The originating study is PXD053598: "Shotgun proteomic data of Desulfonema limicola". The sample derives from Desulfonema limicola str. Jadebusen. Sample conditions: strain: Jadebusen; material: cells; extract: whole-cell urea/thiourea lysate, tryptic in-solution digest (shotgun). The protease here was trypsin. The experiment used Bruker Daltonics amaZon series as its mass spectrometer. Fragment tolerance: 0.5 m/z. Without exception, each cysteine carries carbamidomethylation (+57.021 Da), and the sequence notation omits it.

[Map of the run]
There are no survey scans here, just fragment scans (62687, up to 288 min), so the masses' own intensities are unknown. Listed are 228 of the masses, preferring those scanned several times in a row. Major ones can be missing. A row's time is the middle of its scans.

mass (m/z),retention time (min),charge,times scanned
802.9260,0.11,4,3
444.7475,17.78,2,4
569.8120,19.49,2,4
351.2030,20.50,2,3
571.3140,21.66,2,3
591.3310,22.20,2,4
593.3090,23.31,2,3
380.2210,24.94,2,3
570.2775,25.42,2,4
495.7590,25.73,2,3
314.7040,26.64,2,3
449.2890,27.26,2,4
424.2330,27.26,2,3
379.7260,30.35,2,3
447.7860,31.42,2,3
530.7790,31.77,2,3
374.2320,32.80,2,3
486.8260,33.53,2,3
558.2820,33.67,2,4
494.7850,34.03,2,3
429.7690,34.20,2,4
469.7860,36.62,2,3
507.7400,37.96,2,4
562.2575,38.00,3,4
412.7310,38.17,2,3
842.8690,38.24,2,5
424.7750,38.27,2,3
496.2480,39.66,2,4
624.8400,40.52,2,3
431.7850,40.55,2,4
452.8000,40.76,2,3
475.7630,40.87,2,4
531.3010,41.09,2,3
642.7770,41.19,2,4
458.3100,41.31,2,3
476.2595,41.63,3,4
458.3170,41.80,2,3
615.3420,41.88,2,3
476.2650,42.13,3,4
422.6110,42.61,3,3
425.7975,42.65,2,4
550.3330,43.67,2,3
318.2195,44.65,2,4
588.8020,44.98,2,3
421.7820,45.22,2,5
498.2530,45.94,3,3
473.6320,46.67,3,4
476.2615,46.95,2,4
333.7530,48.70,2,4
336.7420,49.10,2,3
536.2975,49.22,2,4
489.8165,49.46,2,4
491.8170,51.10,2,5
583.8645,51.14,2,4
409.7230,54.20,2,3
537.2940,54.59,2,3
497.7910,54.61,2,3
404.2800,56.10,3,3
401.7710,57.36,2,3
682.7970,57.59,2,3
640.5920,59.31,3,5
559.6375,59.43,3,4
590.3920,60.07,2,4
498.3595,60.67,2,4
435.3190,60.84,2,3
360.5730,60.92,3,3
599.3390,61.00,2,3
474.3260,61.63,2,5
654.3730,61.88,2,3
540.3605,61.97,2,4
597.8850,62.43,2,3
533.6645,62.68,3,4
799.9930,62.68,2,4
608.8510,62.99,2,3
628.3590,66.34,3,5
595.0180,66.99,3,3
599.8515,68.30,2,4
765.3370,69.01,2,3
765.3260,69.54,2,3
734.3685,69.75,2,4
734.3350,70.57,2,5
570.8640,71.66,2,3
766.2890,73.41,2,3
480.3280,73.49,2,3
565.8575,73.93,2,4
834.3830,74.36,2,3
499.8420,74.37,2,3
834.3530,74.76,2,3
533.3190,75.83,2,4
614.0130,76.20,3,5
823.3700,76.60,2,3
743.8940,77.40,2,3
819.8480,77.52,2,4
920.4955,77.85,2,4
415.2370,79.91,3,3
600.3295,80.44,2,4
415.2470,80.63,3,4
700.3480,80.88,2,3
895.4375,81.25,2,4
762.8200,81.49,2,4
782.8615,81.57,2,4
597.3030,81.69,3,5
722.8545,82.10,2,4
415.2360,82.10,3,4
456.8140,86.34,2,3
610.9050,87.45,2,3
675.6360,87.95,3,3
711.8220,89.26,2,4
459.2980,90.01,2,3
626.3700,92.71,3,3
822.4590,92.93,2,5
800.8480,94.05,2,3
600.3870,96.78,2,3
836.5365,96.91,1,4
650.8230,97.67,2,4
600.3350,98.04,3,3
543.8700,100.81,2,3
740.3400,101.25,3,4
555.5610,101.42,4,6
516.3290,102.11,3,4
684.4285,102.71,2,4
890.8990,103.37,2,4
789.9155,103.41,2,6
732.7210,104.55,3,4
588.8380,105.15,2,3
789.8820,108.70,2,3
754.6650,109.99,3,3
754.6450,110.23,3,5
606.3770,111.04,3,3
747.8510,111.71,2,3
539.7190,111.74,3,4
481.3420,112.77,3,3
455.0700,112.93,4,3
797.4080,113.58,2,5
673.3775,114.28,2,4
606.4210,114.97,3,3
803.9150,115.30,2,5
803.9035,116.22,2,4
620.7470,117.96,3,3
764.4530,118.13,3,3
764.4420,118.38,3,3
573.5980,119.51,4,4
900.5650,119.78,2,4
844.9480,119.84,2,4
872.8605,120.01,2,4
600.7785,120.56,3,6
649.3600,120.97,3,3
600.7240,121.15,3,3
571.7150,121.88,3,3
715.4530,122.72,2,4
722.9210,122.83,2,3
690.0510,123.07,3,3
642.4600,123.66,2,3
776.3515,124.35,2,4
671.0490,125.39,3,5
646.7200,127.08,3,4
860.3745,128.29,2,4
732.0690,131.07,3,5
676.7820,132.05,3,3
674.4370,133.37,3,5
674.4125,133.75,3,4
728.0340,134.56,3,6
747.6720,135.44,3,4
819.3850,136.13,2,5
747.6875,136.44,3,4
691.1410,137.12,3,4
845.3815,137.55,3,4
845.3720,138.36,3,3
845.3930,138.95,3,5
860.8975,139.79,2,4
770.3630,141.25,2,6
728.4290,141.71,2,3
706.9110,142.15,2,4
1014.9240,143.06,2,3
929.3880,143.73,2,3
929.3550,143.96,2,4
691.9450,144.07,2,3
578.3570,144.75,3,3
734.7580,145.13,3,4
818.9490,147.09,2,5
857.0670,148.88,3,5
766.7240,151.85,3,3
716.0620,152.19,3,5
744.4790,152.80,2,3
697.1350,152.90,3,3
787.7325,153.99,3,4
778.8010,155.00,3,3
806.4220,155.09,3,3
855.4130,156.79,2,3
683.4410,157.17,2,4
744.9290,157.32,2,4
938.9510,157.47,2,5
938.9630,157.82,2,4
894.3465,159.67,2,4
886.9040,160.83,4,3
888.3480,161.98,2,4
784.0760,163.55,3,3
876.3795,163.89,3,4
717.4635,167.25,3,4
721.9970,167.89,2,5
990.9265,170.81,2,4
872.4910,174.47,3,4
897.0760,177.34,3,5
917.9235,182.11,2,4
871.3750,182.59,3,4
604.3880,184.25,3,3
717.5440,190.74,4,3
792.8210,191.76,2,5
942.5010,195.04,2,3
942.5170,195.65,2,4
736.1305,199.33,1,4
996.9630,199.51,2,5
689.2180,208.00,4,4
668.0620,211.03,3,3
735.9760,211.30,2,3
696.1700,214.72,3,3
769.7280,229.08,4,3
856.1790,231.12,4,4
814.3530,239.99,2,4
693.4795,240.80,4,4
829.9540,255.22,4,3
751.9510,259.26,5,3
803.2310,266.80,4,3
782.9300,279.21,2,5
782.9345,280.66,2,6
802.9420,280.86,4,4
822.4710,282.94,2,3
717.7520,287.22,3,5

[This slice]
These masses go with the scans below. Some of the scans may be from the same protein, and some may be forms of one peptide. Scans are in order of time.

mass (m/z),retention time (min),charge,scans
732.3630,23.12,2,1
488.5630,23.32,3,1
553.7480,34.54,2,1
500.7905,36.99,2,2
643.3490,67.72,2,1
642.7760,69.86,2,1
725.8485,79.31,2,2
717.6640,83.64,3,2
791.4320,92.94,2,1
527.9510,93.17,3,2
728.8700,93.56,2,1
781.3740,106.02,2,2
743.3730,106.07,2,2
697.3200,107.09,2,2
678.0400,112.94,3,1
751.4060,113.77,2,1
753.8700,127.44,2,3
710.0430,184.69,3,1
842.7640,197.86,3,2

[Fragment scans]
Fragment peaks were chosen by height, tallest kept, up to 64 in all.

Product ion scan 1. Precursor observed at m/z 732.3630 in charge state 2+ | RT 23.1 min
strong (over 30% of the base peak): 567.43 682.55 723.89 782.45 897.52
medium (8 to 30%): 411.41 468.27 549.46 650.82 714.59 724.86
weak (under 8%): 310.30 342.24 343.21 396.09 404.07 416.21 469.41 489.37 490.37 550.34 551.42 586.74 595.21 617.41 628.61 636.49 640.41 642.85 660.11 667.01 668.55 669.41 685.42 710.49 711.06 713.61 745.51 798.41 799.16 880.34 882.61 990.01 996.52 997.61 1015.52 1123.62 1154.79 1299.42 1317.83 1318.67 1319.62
Best hit: ANRPNNDDVGTYK (99%)
Matched peaks: y2 (310.30) | b3 (342.24) | y3 (411.41) | y4 (468.27) | y4 isotope (469.41) | y5-18 (549.46) | y5 (567.43) | y6 (682.55) | b7 (782.45) | b8-17 (880.34) | b8 (897.52) | b9 (996.52) | b9 isotope (997.61) | b11 (1154.79) | b12 (1317.83)

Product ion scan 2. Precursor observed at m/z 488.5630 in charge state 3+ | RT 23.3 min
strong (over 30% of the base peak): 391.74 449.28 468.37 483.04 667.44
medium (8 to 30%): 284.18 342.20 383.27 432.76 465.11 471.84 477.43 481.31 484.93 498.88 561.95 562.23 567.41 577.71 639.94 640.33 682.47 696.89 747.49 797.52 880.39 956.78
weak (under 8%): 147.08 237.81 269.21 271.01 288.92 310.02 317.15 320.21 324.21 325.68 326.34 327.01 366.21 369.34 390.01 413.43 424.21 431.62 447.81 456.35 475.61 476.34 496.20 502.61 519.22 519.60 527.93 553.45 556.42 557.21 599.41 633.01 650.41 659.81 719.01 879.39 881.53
The same neutral mass as scan 1, at another charge and at about the same time. Shared peaks include scan 1's b3, y4, y5 and y6.
Best hit: ANRPNNDDVGTYK (99%)
Matched peaks: y5(2+) (284.18) | b3 (342.20) | b7(2+) (391.74) | b8(2+) (449.28) | y8(2+) (456.35) | y12(3+) (465.11) | y4 (468.37) | precursor-18(3+) (483.04) | b9(2+) (498.88) | b5 (553.45) | y10(2+) (562.23) | y5 (567.41) | b11(2+) (577.71) | y11(2+) (639.94) | b6 (667.44) | y6 (682.47) | y12(2+) (696.89) | y7 (797.52)

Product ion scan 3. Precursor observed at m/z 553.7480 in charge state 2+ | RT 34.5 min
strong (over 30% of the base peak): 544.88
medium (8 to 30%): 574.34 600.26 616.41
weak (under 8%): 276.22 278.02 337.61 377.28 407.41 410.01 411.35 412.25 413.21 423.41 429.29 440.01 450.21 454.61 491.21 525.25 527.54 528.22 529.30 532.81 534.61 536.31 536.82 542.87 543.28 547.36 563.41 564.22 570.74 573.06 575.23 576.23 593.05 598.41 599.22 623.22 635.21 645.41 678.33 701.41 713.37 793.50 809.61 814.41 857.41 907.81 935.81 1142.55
Best hit: QANDMGLTEK (95%)
Matched peaks: y3 (377.28) | b4-17 (412.25) | b5-17 (543.28) | precursor-18(2+) (544.88) | y5 (547.36) | b6-17 (600.26) | y6 (678.33) | b7-17 (713.37)

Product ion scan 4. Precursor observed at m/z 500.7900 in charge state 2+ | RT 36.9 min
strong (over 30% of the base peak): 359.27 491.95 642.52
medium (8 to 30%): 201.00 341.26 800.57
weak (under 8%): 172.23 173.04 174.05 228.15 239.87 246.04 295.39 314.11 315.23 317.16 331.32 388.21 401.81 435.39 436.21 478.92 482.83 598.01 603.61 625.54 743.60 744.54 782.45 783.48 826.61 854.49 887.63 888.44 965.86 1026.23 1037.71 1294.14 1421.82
Best hit: ISGTPPTTVK (95%)
Matched peaks: b2 (201.00) | y2-18 (228.15) | b4-18 (341.26) | b4 (359.27) | y9-18(2+) (435.39) | precursor-18(2+) (491.95) | y6 (642.52) | y8 (800.57) | y9 (887.63) | y9 isotope (888.44)

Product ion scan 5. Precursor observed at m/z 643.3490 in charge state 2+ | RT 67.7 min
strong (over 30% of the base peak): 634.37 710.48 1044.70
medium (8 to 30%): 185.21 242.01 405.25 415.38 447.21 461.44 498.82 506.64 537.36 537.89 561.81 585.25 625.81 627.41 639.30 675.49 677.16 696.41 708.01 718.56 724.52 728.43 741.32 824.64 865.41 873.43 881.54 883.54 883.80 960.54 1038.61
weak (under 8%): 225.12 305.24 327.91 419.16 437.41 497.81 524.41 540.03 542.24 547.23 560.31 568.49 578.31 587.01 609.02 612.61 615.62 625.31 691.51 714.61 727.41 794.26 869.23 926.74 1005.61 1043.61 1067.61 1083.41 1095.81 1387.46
Best hit: LQYYAGQTLTK (95%)
Matched peaks: b2-17 (225.12) | b3 (405.25) | b4 (568.49) | y10(2+) (587.01) | precursor-18(2+) (634.37) | b5 (639.30) | b6 (696.41) | y7 (718.56) | y8 (881.54) | b9 (1038.61) | y9 (1044.70)

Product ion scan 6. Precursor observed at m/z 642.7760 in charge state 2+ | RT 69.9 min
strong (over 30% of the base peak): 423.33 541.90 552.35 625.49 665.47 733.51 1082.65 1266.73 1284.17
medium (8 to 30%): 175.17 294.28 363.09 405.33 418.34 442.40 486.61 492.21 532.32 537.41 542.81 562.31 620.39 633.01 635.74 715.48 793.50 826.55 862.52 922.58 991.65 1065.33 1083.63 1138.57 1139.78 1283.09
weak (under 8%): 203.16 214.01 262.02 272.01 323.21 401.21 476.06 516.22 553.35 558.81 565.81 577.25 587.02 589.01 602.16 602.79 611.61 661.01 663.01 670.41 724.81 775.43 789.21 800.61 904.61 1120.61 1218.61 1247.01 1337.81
Best hit: MACEQIEEFK (99%)
Matched peaks: a2 (175.17) | b2 (203.16) | y2 (294.28) | b3 (363.09) | y3-18 (405.33) | y3 (423.33) | b4 (492.21) | y8(2+) (541.90) | y4 (552.35) | y4 isotope (553.35) | b5 (620.39) | y5 (665.47) | b6-18 (715.48) | b6 (733.51) | y6-18 (775.43) | y6 (793.50) | b7 (862.52) | y7-18 (904.61) | y7 (922.58) | y8 (1082.65) | y8 isotope (1083.63) | b9-18 (1120.61) | b9 (1138.57)

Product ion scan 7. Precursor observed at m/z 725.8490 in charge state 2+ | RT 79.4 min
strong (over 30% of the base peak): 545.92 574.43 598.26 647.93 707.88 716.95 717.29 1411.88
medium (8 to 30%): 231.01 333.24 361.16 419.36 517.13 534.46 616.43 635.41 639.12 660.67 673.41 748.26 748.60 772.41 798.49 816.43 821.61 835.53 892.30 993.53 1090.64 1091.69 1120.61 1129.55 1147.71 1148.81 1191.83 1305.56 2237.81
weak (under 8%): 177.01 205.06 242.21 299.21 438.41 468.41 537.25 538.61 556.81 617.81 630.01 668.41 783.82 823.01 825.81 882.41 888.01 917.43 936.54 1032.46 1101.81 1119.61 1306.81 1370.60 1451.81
Best hit: GVFGPGTSITDSANK (99%)
Matched peaks: a4 (333.24) | b4 (361.16) | y4 (419.36) | y5 (534.46) | y11(2+) (545.92) | y12(2+) (574.43) | b7-18 (598.26) | b7 (616.43) | y6 (635.41) | y13-18(2+) (639.12) | y13(2+) (647.93) | precursor-18(2+) (717.29) | y7 (748.60) | b9-18 (798.49) | b9 (816.43) | y8 (835.53) | b10 (917.43) | y9 (936.54) | y10 (993.53) | b11 (1032.46) | y11 (1090.64) | y11 isotope (1091.69) | b12-18 (1101.81) | b12 (1119.61) | y12-18 (1129.55) | y12 (1147.71)

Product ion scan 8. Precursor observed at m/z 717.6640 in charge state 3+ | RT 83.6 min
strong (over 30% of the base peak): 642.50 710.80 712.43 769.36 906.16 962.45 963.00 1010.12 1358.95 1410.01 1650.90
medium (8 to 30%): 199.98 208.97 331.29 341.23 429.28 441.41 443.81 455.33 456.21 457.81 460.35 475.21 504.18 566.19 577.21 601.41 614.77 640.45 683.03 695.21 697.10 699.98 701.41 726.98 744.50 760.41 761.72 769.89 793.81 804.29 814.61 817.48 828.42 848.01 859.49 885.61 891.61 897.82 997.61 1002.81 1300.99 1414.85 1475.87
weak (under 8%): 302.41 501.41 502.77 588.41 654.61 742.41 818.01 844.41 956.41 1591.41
Best hit: NLLCLSGDHQQFGDHPNAK (99%)
Matched peaks: b3 (341.23) | y4 (429.28) | b4 (501.41) | y5 (566.19) | b6 (701.41) | b13-18(2+) (726.98) | y14-18(2+) (760.41) | y14(2+) (769.36) | b14(2+) (793.81) | y8 (885.61) | y16(2+) (906.16) | y17(2+) (962.45) | b18(2+) (1002.81) | y15 (1650.90)

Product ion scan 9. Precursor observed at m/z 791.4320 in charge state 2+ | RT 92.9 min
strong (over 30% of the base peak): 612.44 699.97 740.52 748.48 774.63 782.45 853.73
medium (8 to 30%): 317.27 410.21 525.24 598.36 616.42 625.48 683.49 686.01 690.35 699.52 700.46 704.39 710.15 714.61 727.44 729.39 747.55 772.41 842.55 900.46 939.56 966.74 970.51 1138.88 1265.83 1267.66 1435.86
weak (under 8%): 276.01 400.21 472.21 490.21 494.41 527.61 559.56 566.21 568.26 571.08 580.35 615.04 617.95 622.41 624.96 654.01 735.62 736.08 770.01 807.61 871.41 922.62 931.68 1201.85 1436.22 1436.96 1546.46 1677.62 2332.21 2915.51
Best hit: LAMQGDILGASAHGIK (99%)
Matched peaks: y3 (317.27) | y5 (525.24) | b6-18 (598.36) | y6 (612.44) | b6 (616.42) | y7 (683.49) | y14(2+) (699.52) | b7 (729.39) | y8 (740.52) | precursor-18(2+) (782.45) | b8 (842.55) | y9 (853.73) | y10 (966.74) | b10 (970.51) | y12 (1138.88) | b13 (1265.83) | b15 (1435.86)

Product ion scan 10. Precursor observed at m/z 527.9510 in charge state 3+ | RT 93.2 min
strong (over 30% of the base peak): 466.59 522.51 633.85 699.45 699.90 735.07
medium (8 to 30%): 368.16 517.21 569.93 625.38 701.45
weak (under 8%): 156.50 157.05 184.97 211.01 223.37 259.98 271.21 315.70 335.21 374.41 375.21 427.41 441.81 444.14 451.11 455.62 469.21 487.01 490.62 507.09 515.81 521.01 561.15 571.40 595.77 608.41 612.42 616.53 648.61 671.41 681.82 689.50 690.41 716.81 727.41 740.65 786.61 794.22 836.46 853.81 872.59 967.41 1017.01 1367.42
Best hit: LAMQGDILGASAHGIK (99%)
Matched peaks: a2 (157.05) | b2 (184.97) | y2 (259.98) | y9(2+) (427.41) | b4 (444.14) | y14(3+) (466.59) | y5-18 (507.09) | y12(2+) (569.93) | y6 (612.42) | y13(2+) (633.85) | y14(2+) (699.45) | a7 (701.45) | y15(2+) (735.07)

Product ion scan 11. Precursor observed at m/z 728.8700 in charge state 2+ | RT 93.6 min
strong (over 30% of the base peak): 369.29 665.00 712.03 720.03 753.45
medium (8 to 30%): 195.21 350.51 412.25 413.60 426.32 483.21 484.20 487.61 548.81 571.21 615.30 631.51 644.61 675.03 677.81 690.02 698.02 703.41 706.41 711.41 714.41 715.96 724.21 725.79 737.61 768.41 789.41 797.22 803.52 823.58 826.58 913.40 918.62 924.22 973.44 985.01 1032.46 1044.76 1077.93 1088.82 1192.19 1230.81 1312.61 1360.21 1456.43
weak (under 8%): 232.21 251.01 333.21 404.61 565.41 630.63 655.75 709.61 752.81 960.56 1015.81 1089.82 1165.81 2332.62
Best hit: AGHFAFTGELGPPR (99%)
Matched peaks: y3 (369.29) | b4 or y8(2+) (413.60) | y4 (426.32) | b5 (484.20) | y9(2+) (487.61) | b6 (631.51) | y12(2+) (665.00) | b7-18 (714.41) | precursor-18(2+) (720.03) | y7 (725.79) | b8 (789.41) | y8 (826.58) | b9 (918.62) | y9 (973.44) | y10 (1044.76) | b11 (1088.82) | b11 isotope (1089.82)

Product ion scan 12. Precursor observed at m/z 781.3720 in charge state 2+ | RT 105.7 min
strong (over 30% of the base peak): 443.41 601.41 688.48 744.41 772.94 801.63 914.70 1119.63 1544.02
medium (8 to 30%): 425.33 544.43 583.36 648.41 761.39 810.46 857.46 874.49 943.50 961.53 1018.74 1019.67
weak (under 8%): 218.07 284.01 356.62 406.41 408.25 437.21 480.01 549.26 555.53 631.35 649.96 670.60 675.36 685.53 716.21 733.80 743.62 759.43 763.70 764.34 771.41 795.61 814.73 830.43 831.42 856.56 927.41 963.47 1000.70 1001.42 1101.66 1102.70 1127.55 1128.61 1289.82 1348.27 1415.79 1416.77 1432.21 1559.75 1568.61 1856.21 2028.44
Best hit: MDGMNVILSGTPQAK (99%)
Matched peaks: y4-18 (425.33) | y4 (443.41) | y5 (544.43) | b5 (549.26) | y11-18(2+) (555.53) | y6-18 (583.36) | y6 (601.41) | b6-17 (631.35) | b6 (648.41) | y7-18 (670.60) | y7 (688.48) | y14(2+) (716.21) | b7-17 (744.41) | b7 (761.39) | y8 (801.63) | b8-18 (856.56) | b8-17 (857.46) | b8 (874.49) | y9 (914.70) | b9-18 (943.50) | b9 (961.53) | b10-18 (1000.70) | b10-17 (1001.42) | b10 (1018.74) | b11-18 (1101.66) | b11-17 (1102.70) | b11 (1119.63) | b14 (1415.79) | b14 isotope (1416.77)

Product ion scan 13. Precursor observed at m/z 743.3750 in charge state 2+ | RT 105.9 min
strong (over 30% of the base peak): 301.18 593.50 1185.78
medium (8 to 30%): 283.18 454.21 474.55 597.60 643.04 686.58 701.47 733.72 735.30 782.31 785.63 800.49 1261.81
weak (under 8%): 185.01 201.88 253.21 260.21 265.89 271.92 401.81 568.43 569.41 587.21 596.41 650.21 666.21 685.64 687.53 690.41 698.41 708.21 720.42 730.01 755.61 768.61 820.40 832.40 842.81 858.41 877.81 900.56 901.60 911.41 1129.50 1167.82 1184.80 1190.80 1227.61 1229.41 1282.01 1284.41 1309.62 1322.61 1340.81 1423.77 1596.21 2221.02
Best hit: NSVPGMDVPDDVIK (99%)
Matched peaks: y2 (260.21) | b3-18 (283.18) | b3 (301.18) | y4 (474.55) | b6-18 (568.43) | y11(2+) (593.50) | y12(2+) (643.04) | y6 (686.58) | y6 isotope (687.53) | b7 (701.47) | precursor-17(2+) (735.30) | y7-17 (768.61) | y7 (785.63) | b8 (800.49) | y8 (900.56) | y11-18 (1167.82) | y11 (1185.78) | b13-17 (1322.61)

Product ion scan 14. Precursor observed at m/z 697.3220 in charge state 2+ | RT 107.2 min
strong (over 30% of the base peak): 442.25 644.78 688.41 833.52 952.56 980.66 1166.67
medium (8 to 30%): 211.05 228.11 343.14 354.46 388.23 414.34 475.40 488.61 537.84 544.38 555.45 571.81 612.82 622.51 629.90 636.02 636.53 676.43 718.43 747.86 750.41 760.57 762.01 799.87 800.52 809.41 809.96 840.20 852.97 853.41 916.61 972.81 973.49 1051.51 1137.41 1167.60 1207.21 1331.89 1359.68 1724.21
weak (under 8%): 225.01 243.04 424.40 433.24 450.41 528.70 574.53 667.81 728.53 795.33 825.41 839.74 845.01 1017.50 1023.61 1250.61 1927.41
Best hit: VQDAFDYIAQHS (99%)
Matched peaks: b2 (228.11) | y2 (243.04) | b3 (343.14) | b4 (414.34) | y4-18 (424.40) | y4 (442.25) | b5-17 (544.38) | y5 (555.45) | b11(2+) (644.78) | b6 (676.43) | precursor-18(2+) (688.41) | y6 (718.43) | y7 (833.52) | b8 (952.56) | y8 (980.66) | b9 (1023.61) | y9 (1051.51) | y10 (1166.67) | y10 isotope (1167.60)

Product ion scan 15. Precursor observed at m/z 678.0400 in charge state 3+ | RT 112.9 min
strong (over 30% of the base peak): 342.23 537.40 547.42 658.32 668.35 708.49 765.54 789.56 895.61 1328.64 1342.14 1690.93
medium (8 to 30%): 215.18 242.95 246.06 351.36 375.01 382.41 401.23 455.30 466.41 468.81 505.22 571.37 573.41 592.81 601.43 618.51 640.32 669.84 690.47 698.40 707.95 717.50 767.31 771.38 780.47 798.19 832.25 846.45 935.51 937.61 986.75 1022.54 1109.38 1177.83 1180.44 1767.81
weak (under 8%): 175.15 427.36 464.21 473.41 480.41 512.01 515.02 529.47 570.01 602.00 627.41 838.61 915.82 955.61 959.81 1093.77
Best hit: IEVIYVNKPPVINSSMTK (99%)
Matched peaks: a2 (215.18) | b3 (342.23) | y11(3+) (401.23) | a4 (427.36) | b4 (455.30) | y4 (466.41) | y10(2+) (537.40) | y11-17(2+) or y11-18(2+) (592.81) | y11(2+) (601.43) | y12(2+) (658.32) | y13(2+) (707.95) | b6 (717.50) | y7 (780.47) | y14(2+) (789.56) | y15(2+) (846.45) | y16(2+) (895.61) | y15 (1690.93)

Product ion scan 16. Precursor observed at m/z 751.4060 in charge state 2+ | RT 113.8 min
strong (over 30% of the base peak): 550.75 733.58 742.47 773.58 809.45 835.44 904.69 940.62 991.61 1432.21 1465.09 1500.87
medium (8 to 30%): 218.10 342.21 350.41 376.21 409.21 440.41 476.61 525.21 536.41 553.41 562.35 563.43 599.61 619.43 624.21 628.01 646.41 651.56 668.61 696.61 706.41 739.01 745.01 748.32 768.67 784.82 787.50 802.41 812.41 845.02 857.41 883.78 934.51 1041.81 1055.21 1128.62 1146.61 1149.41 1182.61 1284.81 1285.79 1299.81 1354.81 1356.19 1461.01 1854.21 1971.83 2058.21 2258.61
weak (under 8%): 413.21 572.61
Best hit: NIQVLVTDGMGGVAK (99%)
Matched peaks: y2 (218.10) | y5-18 (413.21) | y6 (562.35) | y7 (619.43) | precursor-18(2+) (742.47) | b7 (768.67) | y9 (835.44) | b8 (883.78) | y10 (934.51) | b9 (940.62) | b11 (1128.62) | y12 (1146.61) | b13 (1284.81)

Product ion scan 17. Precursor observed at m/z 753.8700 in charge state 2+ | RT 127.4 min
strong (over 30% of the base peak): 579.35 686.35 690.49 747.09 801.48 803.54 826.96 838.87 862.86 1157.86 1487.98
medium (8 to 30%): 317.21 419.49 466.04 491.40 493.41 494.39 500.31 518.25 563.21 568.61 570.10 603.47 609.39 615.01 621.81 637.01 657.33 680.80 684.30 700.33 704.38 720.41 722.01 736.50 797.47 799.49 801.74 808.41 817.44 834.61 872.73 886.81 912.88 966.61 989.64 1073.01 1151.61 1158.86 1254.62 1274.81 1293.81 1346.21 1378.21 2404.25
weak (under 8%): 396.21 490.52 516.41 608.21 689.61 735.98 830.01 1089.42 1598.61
Best hit: EGYPAWLSIANTGK (99%)
Matched peaks: y4 (419.49) | b5-18 (500.31) | b5 (518.25) | y11(2+) (579.35) | y6 (603.47) | b6-18 (686.35) | y13(2+) (689.61) | y7 (690.49) | b6 (704.38) | b7-18 (799.49) | y8 (803.54) | b7 (817.44) | y9 (989.64) | y11 (1157.86) | y11 isotope (1158.86)

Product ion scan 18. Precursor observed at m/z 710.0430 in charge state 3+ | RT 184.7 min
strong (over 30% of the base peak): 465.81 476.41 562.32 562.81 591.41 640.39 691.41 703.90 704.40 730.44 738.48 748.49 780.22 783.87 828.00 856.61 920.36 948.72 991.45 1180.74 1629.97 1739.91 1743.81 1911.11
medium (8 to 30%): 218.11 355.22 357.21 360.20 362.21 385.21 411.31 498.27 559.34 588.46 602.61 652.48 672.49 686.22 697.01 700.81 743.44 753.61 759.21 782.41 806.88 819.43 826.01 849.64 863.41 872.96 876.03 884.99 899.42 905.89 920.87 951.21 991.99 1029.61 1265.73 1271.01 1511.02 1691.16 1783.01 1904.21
Best hit: DIGVINNVELIVTDASDAAAK (99%)
Matched peaks: y2 (218.11) | a4 (357.21) | y4 (360.20) | b4 (385.21) | b5 (498.27) | y6 (562.32) | b12(2+) (640.39) | y13(2+) (652.48) | precursor-18(3+) (704.40) | y8 (748.49) | y15(2+) (759.21) | b15(2+) (783.87) | y9 (849.64) | b17-18(2+) (876.03) | b17(2+) (884.99) | b18(2+) (920.36) | y10 (948.72) | b20(2+) (991.45) | b11 (1180.74) | y17 (1743.81) | b19 (1911.11)

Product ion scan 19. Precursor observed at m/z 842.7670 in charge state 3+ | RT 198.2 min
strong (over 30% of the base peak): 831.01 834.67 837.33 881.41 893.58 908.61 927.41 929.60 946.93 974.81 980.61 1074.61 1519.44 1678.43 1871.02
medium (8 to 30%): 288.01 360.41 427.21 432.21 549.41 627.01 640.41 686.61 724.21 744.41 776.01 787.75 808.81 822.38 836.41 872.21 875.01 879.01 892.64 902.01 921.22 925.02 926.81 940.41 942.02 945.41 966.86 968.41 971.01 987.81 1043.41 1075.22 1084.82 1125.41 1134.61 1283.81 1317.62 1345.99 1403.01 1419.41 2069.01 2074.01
Best hit: not identified

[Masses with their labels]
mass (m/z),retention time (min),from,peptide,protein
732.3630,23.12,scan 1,ANRPNNDDVGTYK,Ig domain-containing protein (A0A975GHS4)
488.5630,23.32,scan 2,ANRPNNDDVGTYK,Ig domain-containing protein (A0A975GHS4)
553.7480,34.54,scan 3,QANDMGLTEK,Methylenetetrahydrofolate reductase (A0A975BD66)
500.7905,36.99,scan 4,ISGTPPTTVK,Ig domain-containing protein (A0A975GHS4)
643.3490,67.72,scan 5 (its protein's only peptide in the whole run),LQYYAGQTLTK,dctP1 (rests on one peptide)
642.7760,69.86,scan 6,MACEQIEEFK,Methylenetetrahydrofolate reductase (A0A975BD66)
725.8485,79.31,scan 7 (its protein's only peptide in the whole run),GVFGPGTSITDSANK,sbm (rests on one peptide)
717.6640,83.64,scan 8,NLLCLSGDHQQFGDHPNAK,Methylenetetrahydrofolate reductase (A0A975BD66)
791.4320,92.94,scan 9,LAMQGDILGASAHGIK,Methylenetetrahydrofolate reductase (A0A975BD66)
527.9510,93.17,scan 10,LAMQGDILGASAHGIK,Methylenetetrahydrofolate reductase (A0A975BD66)
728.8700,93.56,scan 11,AGHFAFTGELGPPR,Methylenetetrahydrofolate reductase (A0A975BD66)
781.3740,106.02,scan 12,MDGMNVILSGTPQAK,Ig domain-containing protein (A0A975GHS4)
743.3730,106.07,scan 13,NSVPGMDVPDDVIK,Methylenetetrahydrofolate reductase (A0A975BD66)
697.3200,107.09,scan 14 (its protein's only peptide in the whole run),VQDAFDYIAQHS,acpP (rests on one peptide)
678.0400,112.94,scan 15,IEVIYVNKPPVINSSMTK,Ig domain-containing protein (A0A975GHS4)
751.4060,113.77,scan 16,NIQVLVTDGMGGVAK,Ig domain-containing protein (A0A975GHS4)
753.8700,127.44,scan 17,EGYPAWLSIANTGK,Ig domain-containing protein (A0A975GHS4)
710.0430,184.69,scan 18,DIGVINNVELIVTDASDAAAK,Ig domain-containing protein (A0A975GHS4)
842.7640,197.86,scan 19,not assigned,-

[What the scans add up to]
- Scans 1, 2, 4, 12, 15, 16, 17 and 18: 7 peptides of Ig domain-containing protein (dnl_40960, A0A975GHS4). These scans cover residues 242-251, 440-467, 655-668, 711-728 and 766-801 of its 976 residues.
- Scans 3, 6, 8, 9, 10, 11 and 13: 6 peptides of Methylenetetrahydrofolate reductase (dnl_57470, A0A975BD66). These scans cover residues 13-26, 87-121, 204-213, 234-247 and 264-273 of its 311 residues.